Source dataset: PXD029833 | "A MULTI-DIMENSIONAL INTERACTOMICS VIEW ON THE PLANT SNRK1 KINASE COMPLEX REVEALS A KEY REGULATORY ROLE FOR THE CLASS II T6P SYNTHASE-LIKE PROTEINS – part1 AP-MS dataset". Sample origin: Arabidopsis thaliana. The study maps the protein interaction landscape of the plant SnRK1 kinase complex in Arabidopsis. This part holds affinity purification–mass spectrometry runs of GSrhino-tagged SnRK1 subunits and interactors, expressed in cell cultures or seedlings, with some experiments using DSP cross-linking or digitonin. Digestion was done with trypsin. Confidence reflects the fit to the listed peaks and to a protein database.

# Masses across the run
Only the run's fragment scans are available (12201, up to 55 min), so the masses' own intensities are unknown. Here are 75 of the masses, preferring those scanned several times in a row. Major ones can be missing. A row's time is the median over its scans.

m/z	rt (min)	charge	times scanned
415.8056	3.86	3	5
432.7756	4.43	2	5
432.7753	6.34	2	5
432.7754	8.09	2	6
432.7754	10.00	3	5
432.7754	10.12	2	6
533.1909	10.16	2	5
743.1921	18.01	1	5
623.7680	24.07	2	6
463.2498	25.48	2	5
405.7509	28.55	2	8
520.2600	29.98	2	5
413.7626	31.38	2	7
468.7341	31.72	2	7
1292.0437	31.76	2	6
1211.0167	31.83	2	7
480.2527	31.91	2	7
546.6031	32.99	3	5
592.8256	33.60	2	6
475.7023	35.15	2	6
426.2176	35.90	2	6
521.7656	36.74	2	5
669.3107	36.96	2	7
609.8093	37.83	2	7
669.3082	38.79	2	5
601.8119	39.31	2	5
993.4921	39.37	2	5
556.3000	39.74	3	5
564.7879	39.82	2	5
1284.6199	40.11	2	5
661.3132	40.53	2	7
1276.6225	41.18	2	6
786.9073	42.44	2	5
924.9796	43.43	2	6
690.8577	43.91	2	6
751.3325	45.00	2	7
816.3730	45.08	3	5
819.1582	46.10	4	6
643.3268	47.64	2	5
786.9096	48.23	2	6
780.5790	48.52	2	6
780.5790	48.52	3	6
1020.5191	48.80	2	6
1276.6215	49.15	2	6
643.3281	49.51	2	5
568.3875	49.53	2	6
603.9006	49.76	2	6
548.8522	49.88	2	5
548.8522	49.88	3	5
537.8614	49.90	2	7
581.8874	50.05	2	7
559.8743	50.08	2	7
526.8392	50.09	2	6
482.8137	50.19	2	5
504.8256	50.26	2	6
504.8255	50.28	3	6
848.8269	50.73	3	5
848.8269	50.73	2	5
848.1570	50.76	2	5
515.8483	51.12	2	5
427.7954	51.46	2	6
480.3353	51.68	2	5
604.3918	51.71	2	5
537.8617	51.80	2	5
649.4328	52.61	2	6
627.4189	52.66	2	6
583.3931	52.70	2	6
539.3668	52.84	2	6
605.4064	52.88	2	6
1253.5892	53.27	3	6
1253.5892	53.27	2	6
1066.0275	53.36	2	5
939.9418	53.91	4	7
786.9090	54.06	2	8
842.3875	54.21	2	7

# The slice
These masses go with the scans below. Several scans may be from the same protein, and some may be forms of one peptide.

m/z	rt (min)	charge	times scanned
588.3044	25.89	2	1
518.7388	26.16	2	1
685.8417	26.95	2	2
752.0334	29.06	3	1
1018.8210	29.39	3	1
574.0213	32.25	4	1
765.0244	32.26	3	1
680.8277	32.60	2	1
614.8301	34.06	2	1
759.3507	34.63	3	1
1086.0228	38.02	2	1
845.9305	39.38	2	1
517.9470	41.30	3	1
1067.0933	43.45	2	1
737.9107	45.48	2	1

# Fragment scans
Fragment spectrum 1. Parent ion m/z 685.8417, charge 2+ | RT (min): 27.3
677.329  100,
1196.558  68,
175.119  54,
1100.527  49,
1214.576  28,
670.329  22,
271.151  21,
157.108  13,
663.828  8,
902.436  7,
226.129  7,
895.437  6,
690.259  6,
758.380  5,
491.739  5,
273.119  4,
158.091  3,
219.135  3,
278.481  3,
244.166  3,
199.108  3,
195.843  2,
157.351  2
Best hit: RNPTGSGPQSVDR
Probability: 0.99
Also possible: none close
From: La-related protein 1C (LARP1C, Q94K80)
Ions assigned: {"157.11": "y1-18", "158.09": "y1-17", "175.12": "y1", "199.11": "internal PT", "271.15": "b2", "273.12": "y2-17", "491.74": "b10^2+", "670.33": "b7", "677.33": "p-17^2+", "758.38": "y7", "895.44": "b9", "902.44": "y9", "1100.53": "y11", "1196.56": "b12", "1214.58": "y12"}

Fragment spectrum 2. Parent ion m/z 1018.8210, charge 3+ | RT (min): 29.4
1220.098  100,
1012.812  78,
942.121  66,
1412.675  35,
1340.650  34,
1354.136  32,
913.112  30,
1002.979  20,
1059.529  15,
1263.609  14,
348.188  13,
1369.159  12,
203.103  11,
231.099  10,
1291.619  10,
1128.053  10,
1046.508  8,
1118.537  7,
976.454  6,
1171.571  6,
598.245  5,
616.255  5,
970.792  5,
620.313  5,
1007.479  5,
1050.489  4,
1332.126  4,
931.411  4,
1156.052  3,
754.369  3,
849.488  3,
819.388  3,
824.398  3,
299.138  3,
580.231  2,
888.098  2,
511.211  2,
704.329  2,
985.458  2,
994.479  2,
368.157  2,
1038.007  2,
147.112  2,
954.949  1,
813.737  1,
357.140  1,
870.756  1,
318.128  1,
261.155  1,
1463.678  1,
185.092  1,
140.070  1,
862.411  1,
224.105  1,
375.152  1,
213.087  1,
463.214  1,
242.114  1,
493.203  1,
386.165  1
Best hit: TESGPGSPSHLSNRPSSGGSVTRPSTADSNK
Probability: 0.99
Also possible: none close
From: Protein MODIFIER OF SNC1 1 (MOS1, Q9SB63)
Ions assigned: {"147.11": "y1", "185.09": "internal SP", "203.10": "a2", "213.09": "b2-18", "231.10": "b2", "242.11": "internal SGP", "261.16": "y2", "318.13": "b3", "348.19": "y3", "357.14": "b4-18", "375.15": "b4", "386.17": "internal PSSGG", "463.21": "y4", "511.21": "b6-18", "598.25": "b7-18", "616.26": "b7", "704.33": "b14^2+", "819.39": "y8", "824.40": "y17^2+", "913.11": "y28^3+", "931.41": "b20-18^2+", "942.12": "y29^3+", "994.48": "y20-17^2+", "1002.98": "y20^2+", "1012.81": "p-18^3+", "1050.49": "b11", "1059.53": "y21^2+", "1118.54": "b23^2+", "1128.05": "y22^2+", "1171.57": "y23^2+", "1220.10": "y24^2+", "1263.61": "y25^2+", "1332.13": "y27-17^2+", "1340.65": "y27^2+", "1354.14": "b28^2+", "1369.16": "y28^2+", "1412.68": "y29^2+"}

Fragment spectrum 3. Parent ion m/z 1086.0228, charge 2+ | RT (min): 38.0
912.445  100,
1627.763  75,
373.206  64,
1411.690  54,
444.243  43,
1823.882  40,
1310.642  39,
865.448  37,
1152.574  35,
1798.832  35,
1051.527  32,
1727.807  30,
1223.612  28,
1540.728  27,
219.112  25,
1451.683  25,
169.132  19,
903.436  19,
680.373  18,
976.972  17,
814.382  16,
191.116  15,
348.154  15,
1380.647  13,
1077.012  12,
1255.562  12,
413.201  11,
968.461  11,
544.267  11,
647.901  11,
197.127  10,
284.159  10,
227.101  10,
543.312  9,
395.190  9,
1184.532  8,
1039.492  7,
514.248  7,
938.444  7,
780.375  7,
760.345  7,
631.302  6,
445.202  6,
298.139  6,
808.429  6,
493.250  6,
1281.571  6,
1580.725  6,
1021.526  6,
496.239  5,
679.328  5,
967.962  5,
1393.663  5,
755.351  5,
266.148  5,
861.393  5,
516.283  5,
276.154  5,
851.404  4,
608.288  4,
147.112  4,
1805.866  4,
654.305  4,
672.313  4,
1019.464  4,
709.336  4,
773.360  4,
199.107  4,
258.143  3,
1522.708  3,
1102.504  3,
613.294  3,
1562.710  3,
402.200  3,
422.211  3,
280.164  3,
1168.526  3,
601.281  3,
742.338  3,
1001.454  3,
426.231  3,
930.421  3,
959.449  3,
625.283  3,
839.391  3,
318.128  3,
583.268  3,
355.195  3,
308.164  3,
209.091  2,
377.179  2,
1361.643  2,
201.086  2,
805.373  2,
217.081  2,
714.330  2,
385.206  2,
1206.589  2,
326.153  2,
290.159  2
Best hit: FAEPVSETSATWGQHVAPEK
Probability: 0.99
Also possible: none close
From: Protein MODIFIER OF SNC1 1 (MOS1, Q9SB63)
Ions assigned: {"147.11": "y1", "169.13": "internal PV-28", "191.12": "a2", "197.13": "internal PV", "199.11": "internal EP-28", "201.09": "internal AE", "209.09": "internal EP-18", "217.08": "internal SE", "219.11": "b2", "227.10": "internal EP", "258.14": "y2-18", "266.15": "internal PVS-18", "276.15": "y2", "284.16": "internal PVS", "298.14": "internal AEP", "318.13": "internal SET", "348.15": "b3", "355.20": "y3-18", "373.21": "y3", "413.20": "internal EPVS", "422.21": "internal GQHV", "426.23": "y4-18", "444.24": "y4", "445.20": "b4", "514.25": "internal PVSET", "543.31": "y5", "601.28": "internal PVSETS", "613.29": "b6-18", "631.30": "b6", "680.37": "y6", "742.34": "b7-18", "760.35": "b7", "805.37": "y15-18^2+", "808.43": "y7", "814.38": "y15^2+", "861.39": "b8", "865.45": "y8", "903.44": "y17-18^2+", "912.45": "y17^2+", "930.42": "b9-18", "967.96": "y18-18^2+", "968.46": "y18-17^2+", "976.97": "y18^2+", "1001.45": "b10-18", "1019.46": "b10", "1051.53": "y9", "1077.01": "p-18^2+", "1102.50": "b11-18", "1152.57": "y10", "1206.59": "y11-17", "1223.61": "y11", "1310.64": "y12", "1411.69": "y13", "1522.71": "y14-18", "1540.73": "y14", "1627.76": "y15", "1727.81": "b16", "1798.83": "b17", "1805.87": "y17-18", "1823.88": "y17"}

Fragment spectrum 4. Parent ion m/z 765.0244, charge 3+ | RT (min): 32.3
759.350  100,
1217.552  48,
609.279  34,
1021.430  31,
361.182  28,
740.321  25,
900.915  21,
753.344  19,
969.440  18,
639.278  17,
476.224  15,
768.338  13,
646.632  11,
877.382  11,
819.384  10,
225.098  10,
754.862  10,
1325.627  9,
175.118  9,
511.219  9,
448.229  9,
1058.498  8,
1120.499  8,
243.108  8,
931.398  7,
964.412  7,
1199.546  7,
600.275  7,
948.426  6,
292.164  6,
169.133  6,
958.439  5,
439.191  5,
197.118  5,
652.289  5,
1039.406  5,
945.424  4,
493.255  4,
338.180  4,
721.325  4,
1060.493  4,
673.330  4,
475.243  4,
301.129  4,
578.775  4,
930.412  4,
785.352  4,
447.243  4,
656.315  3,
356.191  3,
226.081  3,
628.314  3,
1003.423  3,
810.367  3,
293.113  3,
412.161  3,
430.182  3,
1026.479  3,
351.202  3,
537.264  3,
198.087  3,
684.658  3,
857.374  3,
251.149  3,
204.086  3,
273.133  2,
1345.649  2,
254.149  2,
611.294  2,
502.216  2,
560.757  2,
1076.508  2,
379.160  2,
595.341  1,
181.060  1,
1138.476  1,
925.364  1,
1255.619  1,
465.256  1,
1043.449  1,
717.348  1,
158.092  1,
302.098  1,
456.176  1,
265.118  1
Best hit: QNLHYEYKPVGSHTYDGER
Probability: 0.99
Also possible: none close
From: Protein MODIFIER OF SNC1 1 (MOS1, Q9SB63)
Ions assigned: {"158.09": "y1-17", "175.12": "y1", "225.10": "b2-18", "226.08": "b2-17", "243.11": "b2", "251.15": "internal LH", "254.15": "internal PVG", "265.12": "internal TY", "273.13": "internal HY-28", "292.16": "internal YK", "293.11": "internal YE", "301.13": "internal HY", "302.10": "internal DGE", "338.18": "b3-18", "356.19": "b3", "361.18": "y3", "430.18": "y7-18^2+", "439.19": "y7^2+", "456.18": "internal YEY", "465.26": "a4", "475.24": "b4-18", "476.22": "b4-17", "493.26": "b4", "502.22": "y9-18^2+", "511.22": "y9^2+", "560.76": "y10^2+", "578.78": "b9-17^2+", "600.28": "y11-18^2+", "609.28": "y11^2+", "628.31": "b10-17^2+", "639.28": "y5", "646.63": "y16^3+", "656.32": "b5", "673.33": "y12^2+", "740.32": "y6", "754.86": "y13^2+", "759.35": "p-17^3+", "768.34": "b6-17", "785.35": "b6", "810.37": "y14-18^2+", "819.38": "y14^2+", "877.38": "y7", "900.92": "y15^2+", "930.41": "b7-18", "931.40": "b7-17", "948.43": "b7", "958.44": "b16-17^2+", "964.41": "y8", "969.44": "y16^2+", "1003.42": "y9-18", "1021.43": "y9", "1058.50": "b8-18", "1076.51": "b8", "1120.50": "y10", "1199.55": "y11-18", "1217.55": "y11", "1255.62": "b10-17", "1345.65": "y12"}

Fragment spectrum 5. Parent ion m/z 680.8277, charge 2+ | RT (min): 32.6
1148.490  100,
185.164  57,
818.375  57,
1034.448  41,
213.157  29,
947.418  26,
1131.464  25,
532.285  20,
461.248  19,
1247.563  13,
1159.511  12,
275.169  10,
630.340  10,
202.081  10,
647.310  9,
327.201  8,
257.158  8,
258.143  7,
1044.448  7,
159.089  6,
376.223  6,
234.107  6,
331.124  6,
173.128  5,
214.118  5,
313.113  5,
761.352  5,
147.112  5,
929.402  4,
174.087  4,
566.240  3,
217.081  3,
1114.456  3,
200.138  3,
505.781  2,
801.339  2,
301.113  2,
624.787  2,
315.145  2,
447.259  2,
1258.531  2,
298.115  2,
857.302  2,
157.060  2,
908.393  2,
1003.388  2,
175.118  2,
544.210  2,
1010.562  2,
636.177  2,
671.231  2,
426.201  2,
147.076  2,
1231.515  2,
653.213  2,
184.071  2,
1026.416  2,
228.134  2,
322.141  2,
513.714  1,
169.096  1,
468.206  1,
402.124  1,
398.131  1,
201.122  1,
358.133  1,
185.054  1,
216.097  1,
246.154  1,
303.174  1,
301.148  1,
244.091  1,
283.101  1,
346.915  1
Best hit: IVNSEGNDAWQK
Probability: 0.99
Also possible: none close
From: Protein MODIFIER OF SNC1 1 (MOS1, Q9SB63)
Ions assigned: {"147.11": "y1", "159.09": "imm W", "174.09": "internal NS-28", "184.07": "internal NS-18", "185.16": "a2", "202.08": "internal NS", "213.16": "b2", "214.12": "internal VN", "217.08": "internal SE", "257.16": "y2-18", "258.14": "y2-17", "275.17": "y2", "283.10": "internal EGN-18", "301.11": "internal EGN", "301.15": "internal VNS", "313.11": "internal NSE-18", "315.15": "internal WQ", "327.20": "b3", "331.12": "internal NSE", "358.13": "internal GNDA", "461.25": "y3", "532.29": "y4", "566.24": "y10-17^2+", "647.31": "y5", "761.35": "y6", "818.38": "y7", "929.40": "y8-18", "947.42": "y8", "1034.45": "y9", "1131.46": "y10-17", "1148.49": "y10", "1247.56": "y11"}

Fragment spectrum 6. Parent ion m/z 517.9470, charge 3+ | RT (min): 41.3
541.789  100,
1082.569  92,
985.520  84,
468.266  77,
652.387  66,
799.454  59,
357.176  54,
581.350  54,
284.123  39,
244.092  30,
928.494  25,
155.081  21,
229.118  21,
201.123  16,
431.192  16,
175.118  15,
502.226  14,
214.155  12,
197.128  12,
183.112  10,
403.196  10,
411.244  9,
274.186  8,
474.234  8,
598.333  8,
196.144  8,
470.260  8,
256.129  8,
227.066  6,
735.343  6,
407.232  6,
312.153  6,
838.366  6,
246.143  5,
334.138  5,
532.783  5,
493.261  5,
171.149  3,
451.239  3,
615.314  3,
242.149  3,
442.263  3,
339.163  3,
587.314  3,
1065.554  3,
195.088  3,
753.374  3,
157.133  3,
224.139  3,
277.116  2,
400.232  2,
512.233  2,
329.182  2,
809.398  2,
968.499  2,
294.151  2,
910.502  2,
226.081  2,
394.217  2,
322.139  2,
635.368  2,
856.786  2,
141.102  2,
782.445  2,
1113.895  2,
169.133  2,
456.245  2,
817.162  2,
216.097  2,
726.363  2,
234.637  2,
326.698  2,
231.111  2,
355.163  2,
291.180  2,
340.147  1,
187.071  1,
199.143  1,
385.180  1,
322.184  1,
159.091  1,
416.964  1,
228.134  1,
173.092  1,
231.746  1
Best hit: LDQLPGEFAIGHVR
Probability: 0.99
Also possible: none close
From: Amidophosphoribosyltransferase 1, chloroplastic (ASE1, Q9SI61)
Ions assigned: {"155.08": "internal PG", "175.12": "y1", "187.07": "internal GE", "195.09": "internal GH", "201.12": "a2", "214.16": "internal QL-28", "216.10": "internal DQ-28", "229.12": "b2", "234.64": "y4^2+", "242.15": "internal QL", "244.09": "internal DQ", "274.19": "y2", "277.12": "internal EF", "284.12": "internal PGE", "291.18": "y5^2+", "326.70": "y6^2+", "329.18": "a3", "334.14": "internal GEF", "339.16": "b3-18", "340.15": "b3-17", "357.18": "b3", "394.22": "y3-17", "400.23": "y7^2+", "411.24": "y3", "431.19": "internal PGEF", "442.26": "a4", "451.24": "y4-17", "468.27": "y4", "470.26": "b4", "493.26": "y9^2+", "502.23": "internal PGEFA", "532.78": "y10-18^2+", "541.79": "y10^2+", "581.35": "y5", "598.33": "y11^2+", "615.31": "internal PGEFAI", "652.39": "y6", "753.37": "b7", "799.45": "y7", "928.49": "y8", "968.50": "y9-17", "985.52": "y9", "1065.55": "y10-17", "1082.57": "y10"}

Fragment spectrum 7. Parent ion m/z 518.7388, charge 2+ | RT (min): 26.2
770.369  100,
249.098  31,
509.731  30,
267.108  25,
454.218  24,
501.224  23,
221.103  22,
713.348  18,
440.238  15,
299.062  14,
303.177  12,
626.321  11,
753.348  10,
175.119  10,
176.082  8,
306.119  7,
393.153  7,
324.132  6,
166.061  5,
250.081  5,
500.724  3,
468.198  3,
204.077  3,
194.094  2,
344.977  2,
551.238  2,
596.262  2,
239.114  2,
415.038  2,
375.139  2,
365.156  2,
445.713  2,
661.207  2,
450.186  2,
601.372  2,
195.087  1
Best hit: EHGSWHQR
Probability: 0.99
Also possible: none close
From: a variant or close relative of Protein MODIFIER OF SNC1 1 (MOS1, Q9SB63)
Ions assigned: {"175.12": "y1", "195.09": "internal HG", "239.11": "a2", "249.10": "b2-18", "267.11": "b2", "303.18": "y2", "306.12": "b3-18", "324.13": "b3", "393.15": "b4-18", "440.24": "y3", "454.22": "y7^2+", "468.20": "internal HGSW", "509.73": "p-18^2+", "626.32": "y4", "713.35": "y5", "753.35": "y6-17", "770.37": "y6"}

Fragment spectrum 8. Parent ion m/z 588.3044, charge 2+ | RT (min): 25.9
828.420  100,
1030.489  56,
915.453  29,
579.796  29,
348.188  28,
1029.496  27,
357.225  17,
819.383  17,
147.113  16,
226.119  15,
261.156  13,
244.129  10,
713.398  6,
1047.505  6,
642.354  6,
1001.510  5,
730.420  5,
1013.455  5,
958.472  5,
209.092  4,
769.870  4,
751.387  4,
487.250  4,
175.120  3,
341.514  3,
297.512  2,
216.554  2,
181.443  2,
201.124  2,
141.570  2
Against scan 2, the neutral mass is about 1878.85 Da lighter. The peaks in common include that scan's y1, y2, y3 and y8.
Best hit: VTRPSTADSNK
Probability: 0.99
Also possible: none close
From: Protein MODIFIER OF SNC1 1 (MOS1, Q9SB63)
Ions assigned: {"147.11": "y1", "201.12": "b2", "244.13": "y2-17", "261.16": "y2", "348.19": "y3", "357.23": "b3", "579.80": "p-17^2+", "642.35": "b6", "713.40": "b7", "819.38": "y8", "828.42": "b8", "915.45": "b9", "958.47": "y9-17", "1029.50": "b10"}

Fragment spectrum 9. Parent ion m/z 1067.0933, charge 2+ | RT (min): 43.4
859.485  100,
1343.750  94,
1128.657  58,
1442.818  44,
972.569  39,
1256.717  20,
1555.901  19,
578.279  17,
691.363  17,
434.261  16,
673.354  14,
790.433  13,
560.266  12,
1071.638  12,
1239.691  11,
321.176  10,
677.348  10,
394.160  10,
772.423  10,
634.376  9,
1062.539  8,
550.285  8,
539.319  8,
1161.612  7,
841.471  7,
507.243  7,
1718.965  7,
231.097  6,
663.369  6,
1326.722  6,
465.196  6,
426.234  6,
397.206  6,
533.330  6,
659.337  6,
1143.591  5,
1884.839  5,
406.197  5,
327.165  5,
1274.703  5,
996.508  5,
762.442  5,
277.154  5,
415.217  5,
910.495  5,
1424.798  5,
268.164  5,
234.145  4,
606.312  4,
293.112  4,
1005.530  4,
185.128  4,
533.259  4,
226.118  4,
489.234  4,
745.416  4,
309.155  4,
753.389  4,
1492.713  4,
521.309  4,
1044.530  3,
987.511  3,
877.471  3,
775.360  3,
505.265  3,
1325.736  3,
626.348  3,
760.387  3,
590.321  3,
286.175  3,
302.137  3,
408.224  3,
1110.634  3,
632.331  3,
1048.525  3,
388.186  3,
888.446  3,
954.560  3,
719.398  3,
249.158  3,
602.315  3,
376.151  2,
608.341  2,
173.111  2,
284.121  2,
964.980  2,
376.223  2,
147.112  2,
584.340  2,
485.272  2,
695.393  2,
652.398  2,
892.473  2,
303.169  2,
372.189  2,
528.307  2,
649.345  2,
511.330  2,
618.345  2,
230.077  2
Best hit: LATEYLVSQGVLPQTVLSSK
Probability: 0.99
Also possible: none close
From: Uncharacterized protein At4g26450 (At4g26450, P0CB21)
Ions assigned: {"147.11": "y1", "185.13": "b2", "226.12": "internal PQ", "231.10": "internal TE", "234.15": "y2", "249.16": "internal YL-28", "268.16": "b3-18", "277.15": "internal YL", "284.12": "internal ATE-18", "286.18": "b3", "293.11": "internal EY", "302.14": "internal ATE", "303.17": "y3-18", "309.16": "internal PQT-18", "321.18": "y3", "327.17": "internal PQT", "372.19": "internal VSQG", "376.15": "internal TEY-18", "376.22": "internal YLV", "388.19": "internal EYL-18", "394.16": "internal TEY", "397.21": "b4-18", "406.20": "internal EYL", "415.22": "b4", "426.23": "internal PQTV", "434.26": "y4", "465.20": "internal ATEY", "505.27": "internal EYLV", "507.24": "internal TEYL", "533.33": "y5", "539.32": "internal PQTVL", "550.29": "a5", "560.27": "b5-18", "578.28": "b5", "626.35": "internal PQTVLS", "634.38": "y6", "663.37": "y13-18^2+", "673.35": "b6-18", "691.36": "b6", "762.44": "a7", "772.42": "b7-18", "790.43": "b7", "841.47": "y8-18", "859.49": "y8", "877.47": "b8", "954.56": "y9-18", "972.57": "y9", "987.51": "b9-18", "1005.53": "b9", "1044.53": "b10-18", "1062.54": "b10", "1071.64": "y10", "1128.66": "y11", "1143.59": "b11-18", "1161.61": "b11", "1239.69": "y12-17", "1256.72": "y12", "1274.70": "b12", "1325.74": "y13-18", "1326.72": "y13-17", "1343.75": "y13", "1424.80": "y14-18", "1442.82": "y14", "1555.90": "y15", "1718.97": "y16"}

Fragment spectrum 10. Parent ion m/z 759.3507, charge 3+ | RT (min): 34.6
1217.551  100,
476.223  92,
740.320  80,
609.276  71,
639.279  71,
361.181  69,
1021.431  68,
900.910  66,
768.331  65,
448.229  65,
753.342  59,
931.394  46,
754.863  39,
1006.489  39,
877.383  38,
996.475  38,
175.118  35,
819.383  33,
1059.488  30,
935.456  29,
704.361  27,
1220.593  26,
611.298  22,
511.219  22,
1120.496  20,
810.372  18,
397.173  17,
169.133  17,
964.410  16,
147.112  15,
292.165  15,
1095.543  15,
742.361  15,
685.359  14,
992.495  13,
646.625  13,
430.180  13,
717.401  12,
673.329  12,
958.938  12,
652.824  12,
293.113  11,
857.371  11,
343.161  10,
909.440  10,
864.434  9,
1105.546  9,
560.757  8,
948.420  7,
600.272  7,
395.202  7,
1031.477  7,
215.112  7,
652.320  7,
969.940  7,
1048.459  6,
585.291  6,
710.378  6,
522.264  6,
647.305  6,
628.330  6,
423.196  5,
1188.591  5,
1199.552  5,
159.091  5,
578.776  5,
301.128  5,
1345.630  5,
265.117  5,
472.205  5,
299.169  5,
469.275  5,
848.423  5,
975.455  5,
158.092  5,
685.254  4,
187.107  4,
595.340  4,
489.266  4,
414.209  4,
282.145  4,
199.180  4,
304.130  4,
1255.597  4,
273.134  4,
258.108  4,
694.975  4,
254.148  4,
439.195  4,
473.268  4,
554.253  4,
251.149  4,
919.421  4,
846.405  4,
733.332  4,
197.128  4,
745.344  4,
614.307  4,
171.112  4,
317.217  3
Against scan 4, this peptide measures about 17.02 Da lighter. Recurring here: scan 4's y10, y10^2+, y11, y11^2+, y12, y12^2+, y13^2+ and y16^3+. Shifted by that mass: that scan's b4 to 476.22, b5 to 639.28, b6 to 768.33, b7 to 931.39, b8 to 1059.49.
Best hit: [-17.0265]-QNLHYEYKPVGSHTYDGER
Probability: 0.99
Also possible: none close
From: Protein MODIFIER OF SNC1 1 (MOS1, Q9SB63)
Ions assigned: {"158.09": "y1-17", "169.13": "internal PV-28", "175.12": "y1", "197.13": "internal PV", "251.15": "internal LH", "254.15": "internal PVG", "265.12": "internal TY", "273.13": "internal HY-28", "292.17": "internal YK", "293.11": "internal YE", "301.13": "internal HY", "361.18": "y3", "430.18": "y7-18^2+", "439.20": "y7^2+", "448.23": "a4", "476.22": "b4", "511.22": "y9^2+", "560.76": "y10^2+", "578.78": "b9^2+", "600.27": "y11-18^2+", "609.28": "y11^2+", "639.28": "b5", "646.63": "y16^3+", "673.33": "y12^2+", "740.32": "y6", "753.34": "p-18^3+", "754.86": "y13^2+", "768.33": "b6", "810.37": "b14-18^2+", "819.38": "b14^2+", "877.38": "y7", "900.91": "b15^2+", "931.39": "b7", "964.41": "y8", "1021.43": "y9", "1059.49": "b8", "1120.50": "y10", "1199.55": "y11-18", "1217.55": "y11", "1255.60": "b10", "1345.63": "y12"}

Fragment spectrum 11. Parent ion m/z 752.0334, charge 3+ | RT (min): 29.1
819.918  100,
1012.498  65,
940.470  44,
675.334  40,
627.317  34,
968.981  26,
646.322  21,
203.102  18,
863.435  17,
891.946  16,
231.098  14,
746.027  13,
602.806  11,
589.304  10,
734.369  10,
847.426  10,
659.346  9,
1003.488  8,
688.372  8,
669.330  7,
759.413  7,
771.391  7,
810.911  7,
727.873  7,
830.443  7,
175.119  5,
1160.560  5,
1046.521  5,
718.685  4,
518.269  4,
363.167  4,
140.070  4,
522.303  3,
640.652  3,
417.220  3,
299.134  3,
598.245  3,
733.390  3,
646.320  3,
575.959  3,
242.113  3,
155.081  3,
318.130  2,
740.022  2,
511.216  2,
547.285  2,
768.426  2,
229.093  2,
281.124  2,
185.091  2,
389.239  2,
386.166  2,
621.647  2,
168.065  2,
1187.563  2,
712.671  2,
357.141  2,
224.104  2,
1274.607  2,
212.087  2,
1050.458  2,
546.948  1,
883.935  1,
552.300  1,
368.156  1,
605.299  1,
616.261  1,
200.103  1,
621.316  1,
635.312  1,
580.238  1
Relative to scan 2, the neutral mass is about 800.36 Da lighter. Shared peaks include scan 2's b2, b3 and b7. Shifted by that mass, divided by the ion's charge: that scan's y20^2+ to 602.81 (y12^2+ here), y21^2+ to 659.35 (y13^2+ here), y22^2+ to 727.87 (y14^2+ here), y23^2+ to 771.39 (y15^2+ here), y24^2+ to 819.92 (y16^2+ here).
Best hit: TESGPGSPSHLSNRPSSGGSVTR
Probability: 0.99
Also possible: none close
From: Protein MODIFIER OF SNC1 1 (MOS1, Q9SB63)
Ions assigned: {"155.08": "internal GP", "175.12": "y1", "185.09": "internal SP", "203.10": "a2", "224.10": "internal SGP-18", "231.10": "b2", "242.11": "internal SGP", "299.13": "internal SGPG", "318.13": "b3", "357.14": "b4-18", "386.17": "internal PSSGG", "511.22": "b6-18", "598.25": "b7-18", "602.81": "y12^2+", "616.26": "b7", "646.32": "y7-17", "646.32": "y20^3+", "659.35": "y13^2+", "675.33": "y21^3+", "727.87": "y14^2+", "746.03": "p-18^3+", "771.39": "y15^2+", "810.91": "y16-18^2+", "819.92": "y16^2+", "847.43": "y9", "863.44": "y17^2+", "891.95": "y18^2+", "940.47": "y19^2+", "968.98": "y20^2+", "1003.49": "y21-18^2+", "1012.50": "y21^2+"}

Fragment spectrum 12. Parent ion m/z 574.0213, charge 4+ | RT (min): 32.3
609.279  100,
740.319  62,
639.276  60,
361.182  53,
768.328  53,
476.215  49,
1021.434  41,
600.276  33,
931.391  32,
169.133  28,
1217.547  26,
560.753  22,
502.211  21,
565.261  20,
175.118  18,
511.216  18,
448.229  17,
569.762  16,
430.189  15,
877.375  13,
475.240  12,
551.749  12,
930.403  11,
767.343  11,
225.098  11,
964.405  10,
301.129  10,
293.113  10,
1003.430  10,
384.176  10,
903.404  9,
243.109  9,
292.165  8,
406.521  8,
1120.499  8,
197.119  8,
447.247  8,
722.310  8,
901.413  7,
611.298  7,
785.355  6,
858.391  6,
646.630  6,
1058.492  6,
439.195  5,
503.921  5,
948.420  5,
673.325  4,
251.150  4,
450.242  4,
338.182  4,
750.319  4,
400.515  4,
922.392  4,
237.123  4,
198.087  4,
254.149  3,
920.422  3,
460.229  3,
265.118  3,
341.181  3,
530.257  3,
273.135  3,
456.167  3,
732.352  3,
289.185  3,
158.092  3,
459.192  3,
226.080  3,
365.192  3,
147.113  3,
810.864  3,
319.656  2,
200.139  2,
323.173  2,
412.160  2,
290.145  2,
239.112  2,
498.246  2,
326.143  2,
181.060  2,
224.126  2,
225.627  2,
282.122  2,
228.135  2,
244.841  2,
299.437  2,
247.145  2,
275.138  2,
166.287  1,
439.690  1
Same neutral mass as scan 4, at another charge and at about the same time. Recurring here: that scan's y9, y9^2+, y10, y10^2+, y11, y11^2+, y12^2+ and y16^3+.
Best hit: QNLHYEYKPVGSHTYDGER
Probability: 0.99
Also possible: none close
From: Protein MODIFIER OF SNC1 1 (MOS1, Q9SB63)
Ions assigned: {"158.09": "y1-17", "175.12": "y1", "200.14": "internal NL-28", "225.10": "b2-18", "226.08": "b2-17", "228.14": "internal NL", "237.12": "internal TY-28", "239.11": "internal HT", "243.11": "b2", "251.15": "internal LH", "254.15": "internal PVG", "265.12": "internal TY", "273.14": "internal HY-28", "292.17": "internal YK", "293.11": "internal YE", "301.13": "internal HY", "319.66": "b5-18^2+", "326.14": "internal SHT", "338.18": "b3-18", "341.18": "internal PVGS", "361.18": "y3", "365.19": "internal NLH", "384.18": "b6-18^2+", "406.52": "y11^3+", "430.19": "y7-18^2+", "439.20": "y7^2+", "475.24": "b4-18", "476.22": "y4", "502.21": "y9-18^2+", "511.22": "y9^2+", "551.75": "y10-18^2+", "560.75": "y10^2+", "569.76": "p-17^4+", "600.28": "y11-18^2+", "609.28": "y11^2+", "639.28": "y5", "646.63": "y16^3+", "673.33": "y12^2+", "722.31": "y6-18", "740.32": "y6", "767.34": "b6-18", "768.33": "b6-17", "785.36": "b6", "810.86": "y14-17^2+", "877.38": "y7", "920.42": "a7", "930.40": "b7-18", "931.39": "b7-17", "948.42": "b7", "964.41": "y8", "1003.43": "y9-18", "1021.43": "y9", "1058.49": "b8-18", "1120.50": "y10", "1217.55": "y11"}

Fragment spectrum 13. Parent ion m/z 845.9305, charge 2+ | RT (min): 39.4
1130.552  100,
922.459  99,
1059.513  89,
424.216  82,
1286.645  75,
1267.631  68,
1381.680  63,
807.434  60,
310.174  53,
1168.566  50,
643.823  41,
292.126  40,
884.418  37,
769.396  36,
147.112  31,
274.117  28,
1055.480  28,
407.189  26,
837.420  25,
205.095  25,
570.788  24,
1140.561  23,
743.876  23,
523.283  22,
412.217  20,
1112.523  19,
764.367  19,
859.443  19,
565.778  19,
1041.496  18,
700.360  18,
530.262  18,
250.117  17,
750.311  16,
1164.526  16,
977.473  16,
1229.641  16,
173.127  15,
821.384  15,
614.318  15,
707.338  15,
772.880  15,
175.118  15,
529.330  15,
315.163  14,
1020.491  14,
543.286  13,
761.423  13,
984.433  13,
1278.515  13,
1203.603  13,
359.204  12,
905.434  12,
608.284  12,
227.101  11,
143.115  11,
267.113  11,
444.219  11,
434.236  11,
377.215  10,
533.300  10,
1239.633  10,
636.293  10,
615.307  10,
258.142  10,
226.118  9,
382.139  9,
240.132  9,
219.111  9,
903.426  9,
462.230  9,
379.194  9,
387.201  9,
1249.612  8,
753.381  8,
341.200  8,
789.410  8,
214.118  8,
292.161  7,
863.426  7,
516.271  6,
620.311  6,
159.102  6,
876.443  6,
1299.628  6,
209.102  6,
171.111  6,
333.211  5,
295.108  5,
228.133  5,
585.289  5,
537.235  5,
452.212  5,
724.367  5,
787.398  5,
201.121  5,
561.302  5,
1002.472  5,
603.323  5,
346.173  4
Best hit: FGSIGVAHN[+0.9840]GNLVNYK
Probability: 0.98
Also possible: none close
From: Amidophosphoribosyltransferase 1, chloroplastic (ASE1, Q9SI61)
Ions assigned: {"143.12": "internal IG-28", "147.11": "y1", "171.11": "internal IG", "173.13": "internal SI-28", "201.12": "internal SI", "205.10": "b2", "209.10": "internal AH", "214.12": "internal VN", "228.13": "internal NL", "240.13": "internal GSI-18", "258.14": "internal GSI", "274.12": "b3-18", "292.13": "b3", "292.16": "y2-18", "310.17": "y2", "315.16": "internal GSIG", "387.20": "b4-18", "407.19": "y3-17", "424.22": "y3", "434.24": "a5", "444.22": "b5-18", "462.23": "b5", "523.28": "y4", "530.26": "y9^2+", "543.29": "b6-18", "561.30": "b6", "565.78": "y10^2+", "614.32": "b7-18", "615.31": "y11^2+", "643.82": "y12^2+", "700.36": "y13^2+", "743.88": "y14^2+", "764.37": "b15-17^2+", "769.40": "b8", "772.88": "b15^2+", "807.43": "y7", "837.42": "p-17^2+", "884.42": "b9", "905.43": "y8-17", "922.46": "y8", "1055.48": "b11", "1059.51": "y9", "1130.55": "y10", "1168.57": "b12", "1239.63": "a13", "1249.61": "b13-18", "1267.63": "b13", "1286.65": "y12", "1381.68": "b14"}

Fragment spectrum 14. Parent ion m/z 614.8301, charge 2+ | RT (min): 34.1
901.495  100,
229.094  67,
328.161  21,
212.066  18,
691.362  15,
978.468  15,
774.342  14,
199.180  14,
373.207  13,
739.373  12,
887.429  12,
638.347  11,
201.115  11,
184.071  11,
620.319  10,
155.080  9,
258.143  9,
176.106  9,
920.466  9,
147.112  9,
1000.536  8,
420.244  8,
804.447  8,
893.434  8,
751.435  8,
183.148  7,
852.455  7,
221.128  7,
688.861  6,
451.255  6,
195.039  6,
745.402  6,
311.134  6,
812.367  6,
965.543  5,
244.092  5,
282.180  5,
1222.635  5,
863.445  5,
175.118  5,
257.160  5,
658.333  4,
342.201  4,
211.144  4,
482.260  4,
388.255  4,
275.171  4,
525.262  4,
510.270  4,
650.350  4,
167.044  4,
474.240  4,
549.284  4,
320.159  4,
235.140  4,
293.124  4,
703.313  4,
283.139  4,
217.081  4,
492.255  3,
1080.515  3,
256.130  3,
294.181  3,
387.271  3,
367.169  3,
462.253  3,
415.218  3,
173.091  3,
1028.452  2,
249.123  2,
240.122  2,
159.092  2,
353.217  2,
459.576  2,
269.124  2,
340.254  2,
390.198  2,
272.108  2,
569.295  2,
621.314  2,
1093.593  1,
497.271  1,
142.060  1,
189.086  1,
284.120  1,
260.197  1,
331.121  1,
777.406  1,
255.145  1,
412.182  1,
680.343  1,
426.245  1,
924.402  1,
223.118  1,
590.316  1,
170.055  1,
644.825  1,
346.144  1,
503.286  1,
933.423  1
Best hit: NNVPIAAESSVK
Probability: 0.99
Also possible: none close
From: RecQ mediated genome instability protein 1 OB-fold domain-containing protein (At5g19950, A0A654G2V3)
Ions assigned: {"147.11": "y1", "183.15": "internal PI-28", "189.09": "internal ES-28", "211.14": "internal PI", "212.07": "b2-17", "217.08": "internal ES", "229.09": "b2", "282.18": "internal PIA", "311.13": "b3-17", "328.16": "b3", "353.22": "internal PIAA", "420.24": "y4", "451.26": "y9^2+", "482.26": "internal PIAAE", "549.28": "y5", "569.30": "internal PIAAES", "620.32": "y6", "691.36": "y7", "804.45": "y8", "901.50": "y9"}
Probable second peptide in the scan: FTDSSVQSDIK (2+, m/z 613.80): b2 249.12, y2 260.20, y4 462.25, y5 590.32, y8 863.45, y9 978.47

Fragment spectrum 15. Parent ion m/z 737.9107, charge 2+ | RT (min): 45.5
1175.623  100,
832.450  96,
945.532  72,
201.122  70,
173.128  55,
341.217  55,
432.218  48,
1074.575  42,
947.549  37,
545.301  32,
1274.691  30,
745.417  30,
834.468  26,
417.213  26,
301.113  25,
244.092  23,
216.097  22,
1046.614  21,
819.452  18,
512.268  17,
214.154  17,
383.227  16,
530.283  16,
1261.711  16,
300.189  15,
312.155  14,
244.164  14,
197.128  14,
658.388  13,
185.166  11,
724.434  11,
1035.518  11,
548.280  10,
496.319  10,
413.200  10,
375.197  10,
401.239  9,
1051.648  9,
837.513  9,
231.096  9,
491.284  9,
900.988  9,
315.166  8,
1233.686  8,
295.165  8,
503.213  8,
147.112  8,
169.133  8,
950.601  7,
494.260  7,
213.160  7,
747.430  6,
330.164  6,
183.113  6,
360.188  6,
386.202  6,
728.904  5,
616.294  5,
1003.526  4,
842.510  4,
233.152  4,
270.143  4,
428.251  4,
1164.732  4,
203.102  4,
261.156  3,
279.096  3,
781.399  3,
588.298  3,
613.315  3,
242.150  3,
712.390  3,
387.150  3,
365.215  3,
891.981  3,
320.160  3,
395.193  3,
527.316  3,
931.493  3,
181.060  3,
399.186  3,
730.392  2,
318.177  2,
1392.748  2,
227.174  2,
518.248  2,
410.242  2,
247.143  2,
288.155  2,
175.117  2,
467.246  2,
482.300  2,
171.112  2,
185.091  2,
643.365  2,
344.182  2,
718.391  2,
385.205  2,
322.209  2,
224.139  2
Best hit: SLVTEISSLIGGGNK
Probability: 0.99
Also possible: none close
From: RecQ mediated genome instability protein 1 OB-fold domain-containing protein (At5g19950, A0A654G2V3)
Ions assigned: {"147.11": "y1", "171.11": "internal IG", "173.13": "a2", "183.11": "b2-18", "185.17": "internal LV-28", "201.12": "b2", "203.10": "internal TE-28", "213.16": "internal LV", "227.17": "internal LI", "231.10": "internal TE", "261.16": "y2", "270.14": "internal ISS-18", "288.16": "internal ISS", "300.19": "b3", "312.16": "internal VTE-18", "318.18": "y3", "330.16": "internal VTE", "341.22": "internal LIGG", "344.18": "internal TEI", "375.20": "y4", "383.23": "b4-18", "401.24": "b4", "432.22": "y5", "512.27": "b5-18", "530.28": "b5", "545.30": "y6", "643.37": "b6", "658.39": "y7", "712.39": "b7-18", "728.90": "p-18^2+", "730.39": "b7", "745.42": "y8", "832.45": "y9", "945.53": "y10", "1074.58": "y11", "1175.62": "y12", "1274.69": "y13"}

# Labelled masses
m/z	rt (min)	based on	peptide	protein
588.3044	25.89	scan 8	VTRPSTADSNK	MOS1
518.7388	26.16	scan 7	EHGSWHQR	a variant or close relative of MOS1
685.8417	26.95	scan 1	RNPTGSGPQSVDR	LARP1C
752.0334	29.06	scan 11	TESGPGSPSHLSNRPSSGGSVTR	MOS1
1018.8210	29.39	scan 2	TESGPGSPSHLSNRPSSGGSVTRPSTADSNK	MOS1
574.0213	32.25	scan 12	QNLHYEYKPVGSHTYDGER	MOS1
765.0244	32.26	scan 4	QNLHYEYKPVGSHTYDGER	MOS1
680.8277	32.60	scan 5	IVNSEGNDAWQK	MOS1
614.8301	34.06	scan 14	NNVPIAAESSVK	RecQ mediated genome instability protein 1 OB-fold domain-containing protein (A0A654G2V3)
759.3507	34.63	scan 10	[-17.0265]-QNLHYEYKPVGSHTYDGER	MOS1
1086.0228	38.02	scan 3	FAEPVSETSATWGQHVAPEK	MOS1
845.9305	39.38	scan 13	FGSIGVAHN[+0.9840]GNLVNYK	ASE1
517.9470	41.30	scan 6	LDQLPGEFAIGHVR	ASE1
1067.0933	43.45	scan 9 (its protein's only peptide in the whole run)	LATEYLVSQGVLPQTVLSSK	At4g26450 (rests on one peptide)
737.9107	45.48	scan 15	SLVTEISSLIGGGNK	RecQ mediated genome instability protein 1 OB-fold domain-containing protein (A0A654G2V3)

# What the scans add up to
- Scans 2, 3, 4, 5, 7, 8, 10, 11 and 12: 7 peptides of Protein MODIFIER OF SNC1 1 (MOS1, Q9SB63) or of its close relatives.
- Scans 6 and 13: 2 peptides of Amidophosphoribosyltransferase 1, chloroplastic (ASE1, Q9SI61). These scans cover residues 150-163 and 184-199 of its 566 residues.
- Scans 14 and 15: 2 peptides of RecQ mediated genome instability protein 1 OB-fold domain-containing protein (At5g19950, A0A654G2V3). These scans cover residues 36-50 and 230-241 of its 443 residues.